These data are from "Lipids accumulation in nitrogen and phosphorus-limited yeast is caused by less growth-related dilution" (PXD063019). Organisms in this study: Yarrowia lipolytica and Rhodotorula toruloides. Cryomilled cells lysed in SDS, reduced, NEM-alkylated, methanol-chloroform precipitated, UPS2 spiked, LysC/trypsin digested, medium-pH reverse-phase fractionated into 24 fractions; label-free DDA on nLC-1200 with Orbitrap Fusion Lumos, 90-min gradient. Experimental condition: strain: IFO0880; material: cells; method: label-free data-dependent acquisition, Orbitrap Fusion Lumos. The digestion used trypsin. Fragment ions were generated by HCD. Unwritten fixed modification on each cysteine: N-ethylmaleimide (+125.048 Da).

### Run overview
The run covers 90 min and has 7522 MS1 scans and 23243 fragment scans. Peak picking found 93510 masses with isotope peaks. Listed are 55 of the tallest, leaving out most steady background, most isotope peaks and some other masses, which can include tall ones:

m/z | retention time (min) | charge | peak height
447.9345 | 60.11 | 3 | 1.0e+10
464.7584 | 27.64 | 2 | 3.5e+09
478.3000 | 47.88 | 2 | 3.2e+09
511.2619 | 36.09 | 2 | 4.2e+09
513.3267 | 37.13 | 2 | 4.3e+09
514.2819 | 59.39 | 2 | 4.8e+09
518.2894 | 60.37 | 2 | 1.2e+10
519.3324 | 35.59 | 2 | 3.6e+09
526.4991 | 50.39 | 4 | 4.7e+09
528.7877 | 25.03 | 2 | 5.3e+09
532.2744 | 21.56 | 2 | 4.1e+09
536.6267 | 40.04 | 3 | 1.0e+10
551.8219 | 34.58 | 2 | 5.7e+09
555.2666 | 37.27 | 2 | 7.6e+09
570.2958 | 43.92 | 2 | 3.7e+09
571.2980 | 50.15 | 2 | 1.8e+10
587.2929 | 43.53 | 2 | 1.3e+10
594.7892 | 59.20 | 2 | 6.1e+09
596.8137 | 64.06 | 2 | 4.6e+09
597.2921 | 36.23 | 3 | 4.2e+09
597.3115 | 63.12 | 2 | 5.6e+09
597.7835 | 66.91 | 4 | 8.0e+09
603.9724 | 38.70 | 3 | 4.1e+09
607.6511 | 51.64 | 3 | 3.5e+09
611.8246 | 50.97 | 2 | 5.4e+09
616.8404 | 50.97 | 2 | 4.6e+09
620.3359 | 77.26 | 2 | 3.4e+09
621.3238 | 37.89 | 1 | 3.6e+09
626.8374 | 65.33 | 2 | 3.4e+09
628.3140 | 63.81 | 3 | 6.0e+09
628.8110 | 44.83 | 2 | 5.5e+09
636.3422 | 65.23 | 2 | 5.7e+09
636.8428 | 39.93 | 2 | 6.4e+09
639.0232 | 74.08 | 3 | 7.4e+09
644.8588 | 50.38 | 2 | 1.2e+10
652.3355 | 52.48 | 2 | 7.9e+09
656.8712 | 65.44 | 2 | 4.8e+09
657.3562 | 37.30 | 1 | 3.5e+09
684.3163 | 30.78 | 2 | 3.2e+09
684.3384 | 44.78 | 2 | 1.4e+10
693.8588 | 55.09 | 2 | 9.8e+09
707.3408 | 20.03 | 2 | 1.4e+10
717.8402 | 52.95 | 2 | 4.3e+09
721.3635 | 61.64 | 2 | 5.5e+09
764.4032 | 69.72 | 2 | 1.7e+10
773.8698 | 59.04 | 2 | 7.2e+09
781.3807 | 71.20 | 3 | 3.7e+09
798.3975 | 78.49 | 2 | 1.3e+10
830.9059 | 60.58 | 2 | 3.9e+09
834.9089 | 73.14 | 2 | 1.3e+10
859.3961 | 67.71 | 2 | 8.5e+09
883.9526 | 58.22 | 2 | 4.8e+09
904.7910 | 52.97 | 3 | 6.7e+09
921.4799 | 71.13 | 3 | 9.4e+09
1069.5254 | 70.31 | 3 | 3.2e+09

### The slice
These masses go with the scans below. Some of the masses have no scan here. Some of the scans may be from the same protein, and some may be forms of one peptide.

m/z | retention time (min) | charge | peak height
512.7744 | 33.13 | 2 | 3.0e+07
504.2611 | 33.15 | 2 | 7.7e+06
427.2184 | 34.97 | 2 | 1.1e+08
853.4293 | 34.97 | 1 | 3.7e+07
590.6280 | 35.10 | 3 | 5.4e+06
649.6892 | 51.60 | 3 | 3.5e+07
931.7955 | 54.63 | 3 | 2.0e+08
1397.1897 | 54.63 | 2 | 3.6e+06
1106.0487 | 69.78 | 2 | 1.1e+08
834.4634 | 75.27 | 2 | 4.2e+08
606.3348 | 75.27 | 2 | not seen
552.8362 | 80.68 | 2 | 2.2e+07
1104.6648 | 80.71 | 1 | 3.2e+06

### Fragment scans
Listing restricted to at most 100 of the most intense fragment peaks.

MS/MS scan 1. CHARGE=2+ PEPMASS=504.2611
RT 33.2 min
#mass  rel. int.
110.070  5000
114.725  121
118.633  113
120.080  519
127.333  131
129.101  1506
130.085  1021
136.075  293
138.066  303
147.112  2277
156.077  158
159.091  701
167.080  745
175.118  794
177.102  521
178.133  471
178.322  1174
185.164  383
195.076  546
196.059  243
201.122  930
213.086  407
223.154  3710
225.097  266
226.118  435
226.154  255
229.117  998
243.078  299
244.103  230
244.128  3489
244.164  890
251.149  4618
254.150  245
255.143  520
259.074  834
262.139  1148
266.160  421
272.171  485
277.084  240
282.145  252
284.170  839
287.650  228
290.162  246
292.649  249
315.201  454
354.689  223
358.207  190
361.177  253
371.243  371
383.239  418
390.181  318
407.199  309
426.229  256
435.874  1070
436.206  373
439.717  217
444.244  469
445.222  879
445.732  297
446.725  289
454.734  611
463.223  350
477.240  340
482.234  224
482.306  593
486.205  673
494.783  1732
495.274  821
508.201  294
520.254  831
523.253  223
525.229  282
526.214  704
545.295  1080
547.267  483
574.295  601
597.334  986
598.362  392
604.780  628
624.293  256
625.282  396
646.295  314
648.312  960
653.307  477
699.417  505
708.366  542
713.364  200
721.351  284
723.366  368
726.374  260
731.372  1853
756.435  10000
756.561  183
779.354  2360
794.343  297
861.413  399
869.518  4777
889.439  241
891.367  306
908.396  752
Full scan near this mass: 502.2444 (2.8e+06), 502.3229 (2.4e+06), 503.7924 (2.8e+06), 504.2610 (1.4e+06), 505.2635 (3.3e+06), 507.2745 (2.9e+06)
Putative peptide: (pyro)-QGLEDVVHK
Chance of being right: 0.99
Labelled peaks:
Imm-H 110.070
y1-H2O 129.101
y1-NH3 130.085
y1 147.112
a3 254.150
y2-H2O 266.160
b3 282.145
y2 284.170
y5-H2O++ 290.162
y6-H2O++ 354.689
y3 383.239
y4 482.306
b5-H2O 508.201
b5 526.214
y5 597.334
b6 625.282
y6-H2O 708.366
y6 726.374
b8 861.413

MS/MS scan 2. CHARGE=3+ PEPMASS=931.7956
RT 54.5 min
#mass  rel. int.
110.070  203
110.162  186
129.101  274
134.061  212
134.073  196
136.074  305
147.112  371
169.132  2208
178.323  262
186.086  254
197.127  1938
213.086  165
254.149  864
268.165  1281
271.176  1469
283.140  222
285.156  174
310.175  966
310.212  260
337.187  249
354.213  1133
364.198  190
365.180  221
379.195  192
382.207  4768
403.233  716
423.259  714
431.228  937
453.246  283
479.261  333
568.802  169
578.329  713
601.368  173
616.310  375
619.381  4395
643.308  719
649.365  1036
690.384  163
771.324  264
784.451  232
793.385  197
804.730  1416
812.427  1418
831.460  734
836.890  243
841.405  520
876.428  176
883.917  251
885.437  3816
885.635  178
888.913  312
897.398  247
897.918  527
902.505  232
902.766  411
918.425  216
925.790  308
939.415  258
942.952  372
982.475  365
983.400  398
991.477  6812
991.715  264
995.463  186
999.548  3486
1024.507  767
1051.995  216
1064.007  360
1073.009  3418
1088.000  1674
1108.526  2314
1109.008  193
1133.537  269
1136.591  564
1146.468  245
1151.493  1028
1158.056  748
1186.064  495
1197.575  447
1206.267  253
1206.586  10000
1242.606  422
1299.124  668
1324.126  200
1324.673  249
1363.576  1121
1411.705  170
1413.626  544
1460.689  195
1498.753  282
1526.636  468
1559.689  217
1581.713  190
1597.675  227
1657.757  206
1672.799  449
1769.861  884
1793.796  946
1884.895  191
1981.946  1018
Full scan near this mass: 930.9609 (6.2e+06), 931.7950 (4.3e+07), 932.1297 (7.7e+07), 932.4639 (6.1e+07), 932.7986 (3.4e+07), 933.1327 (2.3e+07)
Putative peptide: PVGQPVAYPDPSSSSSTHPAPDPVLYK
Chance of being right: 0.99
Labelled peaks:
Imm-H 110.070
y1-H2O 129.101
Imm-Y 136.074
y1 147.112
a2 169.132
internal GQ 186.086
b2 197.127
internal PD 213.086
b3 254.149
internal PVA 268.165
internal GQP 283.140
internal VGQ 285.156
y2 310.175
internal PVL 310.212
a4 354.213
b4-H2O 364.198
b4-NH3 365.180
b4 382.207
y3 423.259
internal PVAY 431.228
b5 479.261
y10++ 568.802
b6 578.329
y5 619.381
internal PVAYPD 643.308
b7 649.365
y15++ 793.385
b8 812.427
y7 831.460
y17-H2O++ 876.428
y17++ 885.437
b18-H2O++ 888.913
b18++ 897.918
y8 902.505
p-H2O+++ 925.790
y18++ 942.952
y19-H2O++ 982.475
y19++ 991.477
y9 999.548
b10 1024.507
y20-H2O++ 1064.007
y20++ 1073.009
b22++ 1088.000
y21++ 1108.526
y22++ 1158.056
b24++ 1186.064
y23-H2O++ 1197.575
y23++ 1206.586
b25++ 1242.606
y25++ 1299.124
b26++ 1324.126
y12 1324.673
y13 1411.705
y14 1498.753
b17 1657.757
y16 1672.799
y17 1769.861
y18 1884.895
y19 1981.946

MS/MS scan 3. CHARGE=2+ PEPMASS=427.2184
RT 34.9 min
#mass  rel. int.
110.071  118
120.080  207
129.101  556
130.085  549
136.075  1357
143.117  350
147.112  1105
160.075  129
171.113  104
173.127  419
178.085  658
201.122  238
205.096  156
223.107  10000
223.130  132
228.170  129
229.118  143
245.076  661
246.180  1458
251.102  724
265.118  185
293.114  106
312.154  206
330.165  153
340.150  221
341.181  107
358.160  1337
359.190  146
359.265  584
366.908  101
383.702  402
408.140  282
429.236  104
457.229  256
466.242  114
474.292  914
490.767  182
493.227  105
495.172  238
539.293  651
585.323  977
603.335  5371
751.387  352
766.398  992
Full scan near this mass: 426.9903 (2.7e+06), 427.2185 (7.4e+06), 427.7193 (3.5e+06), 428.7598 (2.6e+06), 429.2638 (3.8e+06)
Putative peptide: SYEDIVK
Chance of being right: 0.99
Labelled peaks:
y1-H2O 129.101
y1-NH3 130.085
Imm-Y 136.075
y1 147.112
internal DI-CO 201.122
a2 223.107
y2-H2O 228.170
internal DI 229.118
internal ED 245.076
y2 246.180
b2 251.102
internal YE-CO 265.118
internal YE 293.114
internal EDI-H2O 340.150
internal EDI 358.160
y3 359.265
y6++ 383.702
internal YED 408.140
internal EDIV 457.229
y4 474.292
b4 495.172
y5-H2O 585.323
y5 603.335
y6 766.398

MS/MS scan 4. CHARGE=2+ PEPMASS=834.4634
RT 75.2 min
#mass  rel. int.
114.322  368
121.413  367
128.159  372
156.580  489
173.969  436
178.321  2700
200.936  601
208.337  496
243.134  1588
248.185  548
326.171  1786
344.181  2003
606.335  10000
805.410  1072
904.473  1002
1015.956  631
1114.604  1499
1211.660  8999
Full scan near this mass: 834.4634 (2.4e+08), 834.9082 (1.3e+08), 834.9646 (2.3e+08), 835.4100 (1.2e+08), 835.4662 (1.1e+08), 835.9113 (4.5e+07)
Putative peptide: LETLPPIVSATEIER
Chance of being right: 0.90
Labelled peaks:
b2 243.134
b3-H2O 326.171
b3 344.181
y11++ 606.335
y7 805.410
y8 904.473
y10 1114.604
y11 1211.660

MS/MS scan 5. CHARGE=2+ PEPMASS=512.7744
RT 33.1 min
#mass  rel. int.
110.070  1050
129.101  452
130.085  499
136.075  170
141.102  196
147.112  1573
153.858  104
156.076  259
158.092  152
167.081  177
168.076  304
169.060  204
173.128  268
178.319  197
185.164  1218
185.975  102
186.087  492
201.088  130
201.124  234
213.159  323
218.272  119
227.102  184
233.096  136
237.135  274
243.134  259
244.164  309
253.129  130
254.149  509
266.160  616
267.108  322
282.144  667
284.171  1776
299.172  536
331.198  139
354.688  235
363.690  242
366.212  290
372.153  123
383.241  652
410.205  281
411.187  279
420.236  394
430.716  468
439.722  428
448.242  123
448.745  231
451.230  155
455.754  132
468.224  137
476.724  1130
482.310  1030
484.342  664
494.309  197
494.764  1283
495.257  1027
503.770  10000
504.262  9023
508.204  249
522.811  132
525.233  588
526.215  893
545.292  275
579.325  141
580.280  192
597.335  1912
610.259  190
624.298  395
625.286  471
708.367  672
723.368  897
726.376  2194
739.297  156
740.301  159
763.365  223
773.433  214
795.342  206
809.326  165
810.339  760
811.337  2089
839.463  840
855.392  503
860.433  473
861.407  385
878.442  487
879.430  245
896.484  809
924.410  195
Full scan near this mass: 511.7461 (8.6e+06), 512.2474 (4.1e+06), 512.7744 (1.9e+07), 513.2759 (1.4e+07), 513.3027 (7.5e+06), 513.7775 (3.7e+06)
Compared with scan 1, the neutral mass is about 17.03 Da heavier. Recurring here: that scan's y1, y2, y3, y4, y5 and y6. Shifted by that mass: scan 1's b3 to 299.172, b8 to 878.442.
Putative peptide: QGLEDVVHK
Chance of being right: 0.99
Labelled peaks:
Imm-H 110.070
y1-H2O 129.101
y1-NH3 130.085
y1 147.112
a2 158.092
b2-H2O 168.076
b2-NH3 169.060
b2 186.087
internal VH 237.135
internal LE 243.134
y2-H2O 266.160
b3-NH3 282.144
y2 284.171
b3 299.172
y6-H2O++ 354.688
y6++ 363.690
y3-NH3 366.212
y3 383.241
b4-H2O 410.205
b4-NH3 411.187
y7++ 420.236
b8-H2O++ 430.716
b8++ 439.722
y8++ 448.745
internal DVVH 451.230
y4 482.310
p-H2O++ 503.770
p-NH3++ 504.262
b5-H2O 525.233
b5-NH3 526.215
y5-H2O 579.325
y5 597.335
b6-H2O 624.298
b6-NH3 625.286
y6-H2O 708.367
b7-H2O 723.368
y6 726.376
y7 839.463
b8-H2O 860.433
b8-NH3 861.407
b8 878.442
y8 896.484

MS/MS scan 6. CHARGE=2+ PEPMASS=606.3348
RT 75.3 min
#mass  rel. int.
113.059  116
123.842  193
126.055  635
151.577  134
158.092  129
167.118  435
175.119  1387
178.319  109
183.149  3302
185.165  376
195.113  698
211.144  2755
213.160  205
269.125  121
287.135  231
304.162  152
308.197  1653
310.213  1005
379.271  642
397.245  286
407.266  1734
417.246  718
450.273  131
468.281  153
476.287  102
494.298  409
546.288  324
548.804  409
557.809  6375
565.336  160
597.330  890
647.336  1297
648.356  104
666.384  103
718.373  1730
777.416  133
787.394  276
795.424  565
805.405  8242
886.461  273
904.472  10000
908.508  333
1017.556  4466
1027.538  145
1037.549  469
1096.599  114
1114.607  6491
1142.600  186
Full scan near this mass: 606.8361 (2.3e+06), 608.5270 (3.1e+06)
Relative to scan 4, this peptide measures about 456.26 Da lighter. The peaks in common include that scan's y7, y8 and y10.
Putative peptide: PPIVSATEIER
Chance of being right: 0.99
Labelled peaks:
y1-NH3 158.092
a2 167.118
y1 175.119
internal PI-CO 183.149
internal IV-CO 185.165
b2 195.113
internal PI 211.144
internal IV 213.160
y2-NH3 287.135
y2 304.162
b3 308.197
internal PIV 310.213
a4 379.271
internal PIVS 397.245
b4 407.266
y3 417.246
internal PIVSA 468.281
b5-H2O 476.287
b5 494.298
y4 546.288
y10-H2O++ 548.804
y10++ 557.809
b6 565.336
p-H2O++ 597.330
y5 647.336
b7 666.384
y6 718.373
b8-H2O 777.416
y7-H2O 787.394
b8 795.424
y7 805.405
y8-H2O 886.461
y8 904.472
b9 908.508
y9 1017.556
b10 1037.549
y10-H2O 1096.599
y10 1114.607

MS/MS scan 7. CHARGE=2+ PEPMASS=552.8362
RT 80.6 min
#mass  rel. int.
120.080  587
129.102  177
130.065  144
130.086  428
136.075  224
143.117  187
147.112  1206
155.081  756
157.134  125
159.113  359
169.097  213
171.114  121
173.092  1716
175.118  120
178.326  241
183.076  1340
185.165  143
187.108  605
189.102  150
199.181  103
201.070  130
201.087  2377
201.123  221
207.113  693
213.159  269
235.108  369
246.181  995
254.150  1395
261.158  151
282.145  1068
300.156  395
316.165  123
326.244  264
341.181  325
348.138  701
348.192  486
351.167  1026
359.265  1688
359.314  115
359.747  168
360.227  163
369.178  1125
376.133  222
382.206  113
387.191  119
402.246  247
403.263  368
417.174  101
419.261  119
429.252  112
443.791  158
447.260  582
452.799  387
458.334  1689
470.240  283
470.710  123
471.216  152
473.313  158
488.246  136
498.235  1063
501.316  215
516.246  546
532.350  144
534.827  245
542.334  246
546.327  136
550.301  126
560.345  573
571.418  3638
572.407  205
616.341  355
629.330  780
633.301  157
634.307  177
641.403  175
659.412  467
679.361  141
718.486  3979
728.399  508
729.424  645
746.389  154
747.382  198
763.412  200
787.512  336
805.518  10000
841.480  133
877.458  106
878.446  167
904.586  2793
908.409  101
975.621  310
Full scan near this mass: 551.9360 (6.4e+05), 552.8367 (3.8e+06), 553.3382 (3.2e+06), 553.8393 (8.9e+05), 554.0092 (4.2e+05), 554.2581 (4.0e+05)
Putative peptide: EAVSFLVLVK
Chance of being right: 0.99
Labelled peaks:
Imm-F 120.080
y1-H2O 129.102
y1-NH3 130.086
internal AV-CO 143.117
y1 147.112
internal VS-CO 159.113
internal VS-H2O 169.097
internal AV 171.114
a2 173.092
b2-H2O 183.076
internal LV-CO 185.165
internal VS 187.108
b2 201.087
internal SF-CO 207.113
internal LV 213.159
internal SF 235.108
y2 246.181
internal FL 261.158
b3-H2O 282.145
b3 300.156
internal LVL 326.244
internal SFL 348.192
y3 359.265
y6++ 359.747
internal FLV 360.227
b4-H2O 369.178
b4 387.191
y7++ 403.263
y8-H2O++ 443.791
internal VSFL 447.260
y8++ 452.799
y4 458.334
internal FLVL 473.313
b5-H2O 516.246
y5 571.418
b6-H2O 629.330
y6 718.486
b7-H2O 728.399
y7-H2O 787.512
y7 805.518
b8-H2O 841.480
y8 904.586
y9 975.621

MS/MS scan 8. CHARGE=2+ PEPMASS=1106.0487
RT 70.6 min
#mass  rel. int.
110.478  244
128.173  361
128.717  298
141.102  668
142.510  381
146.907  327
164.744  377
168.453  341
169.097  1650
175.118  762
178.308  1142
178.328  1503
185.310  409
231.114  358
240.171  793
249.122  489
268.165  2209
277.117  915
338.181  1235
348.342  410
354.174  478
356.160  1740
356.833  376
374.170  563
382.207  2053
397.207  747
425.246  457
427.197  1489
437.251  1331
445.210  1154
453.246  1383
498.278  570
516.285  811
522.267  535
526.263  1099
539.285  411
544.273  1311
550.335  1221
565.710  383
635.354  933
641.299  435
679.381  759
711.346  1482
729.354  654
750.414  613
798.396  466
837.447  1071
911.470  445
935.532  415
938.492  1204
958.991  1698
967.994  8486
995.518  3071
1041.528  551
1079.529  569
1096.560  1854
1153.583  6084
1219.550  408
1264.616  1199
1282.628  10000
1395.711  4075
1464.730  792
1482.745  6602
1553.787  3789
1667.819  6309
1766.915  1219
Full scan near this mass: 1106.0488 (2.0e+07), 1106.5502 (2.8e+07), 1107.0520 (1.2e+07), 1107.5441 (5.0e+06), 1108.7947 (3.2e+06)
Putative peptide: EFPAVNASIEGTGTSAEIVYR
Chance of being right: 0.99
Labelled peaks:
internal PA-CO 141.102
internal PA 169.097
y1 175.118
a2 249.122
internal PAV 268.165
b2 277.117
y2 338.181
b3-H2O 356.160
b3 374.170
internal PAVN 382.207
b4-H2O 427.197
y3 437.251
b4 445.210
internal PAVNA 453.246
a5 516.285
b5-H2O 526.263
b5 544.273
y4 550.335
b6-NH3 641.299
y5 679.381
b7-H2O 711.346
b7 729.354
y6 750.414
y7 837.447
b9-H2O 911.470
y8 938.492
y19-H2O++ 958.991
y19++ 967.994
y9 995.518
y20++ 1041.528
y10-NH3 1079.529
y10 1096.560
y11 1153.583
y12-H2O 1264.616
y12 1282.628
y13 1395.711
y14-H2O 1464.730
y14 1482.745
y15 1553.787
y16 1667.819

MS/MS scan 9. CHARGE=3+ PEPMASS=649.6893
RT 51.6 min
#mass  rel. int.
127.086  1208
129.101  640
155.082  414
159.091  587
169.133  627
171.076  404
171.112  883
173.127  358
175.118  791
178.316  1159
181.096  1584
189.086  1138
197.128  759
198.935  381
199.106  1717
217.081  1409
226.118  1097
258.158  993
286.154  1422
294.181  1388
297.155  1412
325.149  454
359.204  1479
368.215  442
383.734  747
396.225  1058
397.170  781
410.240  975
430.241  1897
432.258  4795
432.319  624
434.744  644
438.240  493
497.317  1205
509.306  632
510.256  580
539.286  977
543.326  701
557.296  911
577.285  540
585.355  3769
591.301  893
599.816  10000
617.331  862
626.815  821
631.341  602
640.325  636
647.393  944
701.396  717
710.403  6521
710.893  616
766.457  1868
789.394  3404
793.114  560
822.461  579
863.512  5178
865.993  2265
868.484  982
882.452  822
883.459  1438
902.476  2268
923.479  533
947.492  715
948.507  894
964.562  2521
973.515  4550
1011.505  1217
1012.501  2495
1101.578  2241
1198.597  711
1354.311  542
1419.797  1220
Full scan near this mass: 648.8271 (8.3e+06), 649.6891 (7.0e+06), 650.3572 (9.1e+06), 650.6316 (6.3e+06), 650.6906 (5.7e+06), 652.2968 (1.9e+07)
Putative peptide: SEPTIPGTSITPPTAPPRK
Chance of being right: 0.90
Labelled peaks:
y1-H2O 129.101
a2 189.086
b2 217.081
y7++ 383.734
b4-H2O 397.170
y8++ 432.258
y4 497.317
b5-H2O 510.256
internal PGTSIT 557.296
y14-H2O++ 701.396
y14++ 710.403
y7 766.457
y8 863.512
y17++ 865.993
y9 964.562
y14 1419.797

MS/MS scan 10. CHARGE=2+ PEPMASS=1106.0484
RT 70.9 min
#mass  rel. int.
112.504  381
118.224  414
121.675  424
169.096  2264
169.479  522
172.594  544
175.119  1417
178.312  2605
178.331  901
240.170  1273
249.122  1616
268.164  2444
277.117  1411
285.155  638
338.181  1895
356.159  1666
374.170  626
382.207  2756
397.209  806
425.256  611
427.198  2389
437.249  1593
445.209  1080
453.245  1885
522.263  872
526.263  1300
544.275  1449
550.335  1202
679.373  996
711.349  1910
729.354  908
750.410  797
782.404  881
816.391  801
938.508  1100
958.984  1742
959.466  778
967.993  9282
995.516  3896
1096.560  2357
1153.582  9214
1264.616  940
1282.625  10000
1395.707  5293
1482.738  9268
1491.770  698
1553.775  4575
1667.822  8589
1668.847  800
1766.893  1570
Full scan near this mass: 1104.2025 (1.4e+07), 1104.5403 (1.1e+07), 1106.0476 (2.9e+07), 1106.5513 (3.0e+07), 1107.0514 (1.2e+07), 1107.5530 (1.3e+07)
Same precursor as scan 8 and at about the same time. Recurring here: that scan's y10, y11, y12, y13, y14, y15, y16 and y19++.
Putative peptide: EFPAVNASIEGTGTSAEIVYR
Chance of being right: 0.99
Labelled peaks:
internal PA 169.096
y1 175.119
a2 249.122
internal PAV 268.164
b2 277.117
internal AVN 285.155
y2 338.181
b3-H2O 356.159
b3 374.170
internal PAVN 382.207
b4-H2O 427.198
y3 437.249
b4 445.209
internal PAVNA 453.245
b5-H2O 526.263
b5 544.275
y4 550.335
y5 679.373
b7-H2O 711.349
b7 729.354
y6 750.410
b8 816.391
y19-H2O++ 958.984
y19++ 967.993
y9 995.516
y10 1096.560
y11 1153.582
y12-H2O 1264.616
y12 1282.625
y13 1395.707
y14 1482.738
y15 1553.775
y16 1667.822
y17 1766.893

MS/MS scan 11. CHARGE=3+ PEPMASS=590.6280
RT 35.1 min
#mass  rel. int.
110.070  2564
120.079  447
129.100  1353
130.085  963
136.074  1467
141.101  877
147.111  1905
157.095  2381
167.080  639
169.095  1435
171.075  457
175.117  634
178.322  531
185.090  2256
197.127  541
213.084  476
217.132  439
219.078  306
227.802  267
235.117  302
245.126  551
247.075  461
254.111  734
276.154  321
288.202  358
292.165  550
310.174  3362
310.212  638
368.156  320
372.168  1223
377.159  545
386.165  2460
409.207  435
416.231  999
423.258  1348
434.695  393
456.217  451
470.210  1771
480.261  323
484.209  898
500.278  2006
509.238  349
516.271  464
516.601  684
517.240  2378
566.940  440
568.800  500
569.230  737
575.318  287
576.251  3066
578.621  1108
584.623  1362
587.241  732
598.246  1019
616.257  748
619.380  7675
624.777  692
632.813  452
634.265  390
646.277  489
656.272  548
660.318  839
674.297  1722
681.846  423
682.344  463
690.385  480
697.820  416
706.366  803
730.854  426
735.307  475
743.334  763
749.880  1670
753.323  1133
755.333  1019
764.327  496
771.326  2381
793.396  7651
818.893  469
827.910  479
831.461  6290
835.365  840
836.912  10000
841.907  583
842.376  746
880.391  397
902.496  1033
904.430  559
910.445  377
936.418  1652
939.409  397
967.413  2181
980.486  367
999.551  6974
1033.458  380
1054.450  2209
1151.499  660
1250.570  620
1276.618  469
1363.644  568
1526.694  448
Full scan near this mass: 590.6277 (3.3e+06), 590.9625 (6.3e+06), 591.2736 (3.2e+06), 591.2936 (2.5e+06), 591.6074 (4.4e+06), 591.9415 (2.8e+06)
Against scan 2, the neutral mass is about 1023.50 Da lighter. Shared peaks include scan 2's y2, y3, y5, y7, y8, y9, y10++ and y15++. Moved by the same mass, divided by the ion's charge: scan 2's b17 to 634.265 (b7 here), b18++ to 386.165 (b8++ here), b22++ to 576.251 (b12++ here), b25++ to 730.854 (b15++ here).
Putative peptide: PSSSSSTHPAPDPVLYK
Chance of being right: 0.99
Labelled peaks:
Imm-H 110.070
y1-H2O 129.100
y1-NH3 130.085
Imm-Y 136.074
internal PA-CO 141.101
y1 147.111
a2 157.095
b2-H2O 167.080
internal PA 169.095
b2 185.090
internal PV 197.127
internal HP 235.117
b3-H2O 254.111
y2-H2O 292.165
y2 310.174
internal PVL 310.212
b8-H2O++ 377.159
b8++ 386.165
internal PDPV 409.207
y7++ 416.231
y3 423.258
b9++ 434.695
b10++ 470.210
y9++ 500.278
y10++ 568.800
b12++ 576.251
p-H2O+++ 584.623
b7-H2O 616.257
y5 619.380
b13++ 624.777
b7 634.265
y13++ 706.366
b15++ 730.854
a8 743.334
y14++ 749.880
b8-H2O 753.323
b8 771.326
y15++ 793.396
y16-H2O++ 827.910
y7 831.461
y16++ 836.912
y8 902.496
b10 939.409
y9 999.551
b12 1151.499

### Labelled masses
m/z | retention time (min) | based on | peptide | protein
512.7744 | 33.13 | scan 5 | QGLEDVVHK | Phospho-2-dehydro-3-deoxyheptonate aldolase (A0A0K3CLR7)
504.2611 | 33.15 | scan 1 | (pyro)-QGLEDVVHK | Phospho-2-dehydro-3-deoxyheptonate aldolase (A0A0K3CLR7)
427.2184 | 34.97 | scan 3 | SYEDIVK | Phospho-2-dehydro-3-deoxyheptonate aldolase (A0A0K3CLR7)
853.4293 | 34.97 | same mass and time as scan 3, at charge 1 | SYEDIVK | Phospho-2-dehydro-3-deoxyheptonate aldolase (A0A0K3CLR7)
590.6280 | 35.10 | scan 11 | PSSSSSTHPAPDPVLYK | Phospho-2-dehydro-3-deoxyheptonate aldolase (A0A0K3CLR7)
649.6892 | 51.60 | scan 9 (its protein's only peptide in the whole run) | SEPTIPGTSITPPTAPPRK | Saccharopine dehydrogenase-domain containing protein (A0A2S9ZZ60) (rests on one peptide)
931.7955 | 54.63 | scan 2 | PVGQPVAYPDPSSSSSTHPAPDPVLYK | Phospho-2-dehydro-3-deoxyheptonate aldolase (A0A0K3CLR7)
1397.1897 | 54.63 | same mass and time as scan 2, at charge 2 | PVGQPVAYPDPSSSSSTHPAPDPVLYK | Phospho-2-dehydro-3-deoxyheptonate aldolase (A0A0K3CLR7)
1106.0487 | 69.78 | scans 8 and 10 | EFPAVNASIEGTGTSAEIVYR | dihydrolipoyllysine-residue succinyltransferase (A0A2T0AFC5)
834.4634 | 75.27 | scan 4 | LETLPPIVSATEIER | Phospho-2-dehydro-3-deoxyheptonate aldolase (A0A0K3CLR7)
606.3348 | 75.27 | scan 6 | PPIVSATEIER | Phospho-2-dehydro-3-deoxyheptonate aldolase (A0A0K3CLR7)
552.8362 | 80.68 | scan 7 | EAVSFLVLVK | dihydrolipoyllysine-residue succinyltransferase (A0A2T0AFC5)
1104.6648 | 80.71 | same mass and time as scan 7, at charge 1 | EAVSFLVLVK | dihydrolipoyllysine-residue succinyltransferase (A0A2T0AFC5)

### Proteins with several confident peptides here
- Scans 1, 2, 3, 4, 5, 6 and 11: 6 peptides of Phospho-2-dehydro-3-deoxyheptonate aldolase (FGENESH: predicted gene_7.397, A0A0K3CLR7). These scans cover residues 22-48, 51-74 and 228-234 of its 521 residues.
- Scans 7, 8 and 10: 2 peptides of dihydrolipoyllysine-residue succinyltransferase (AAT19DRAFT_12116, A0A2T0AFC5). These scans cover residues 283-303 and 423-432 of its 445 residues.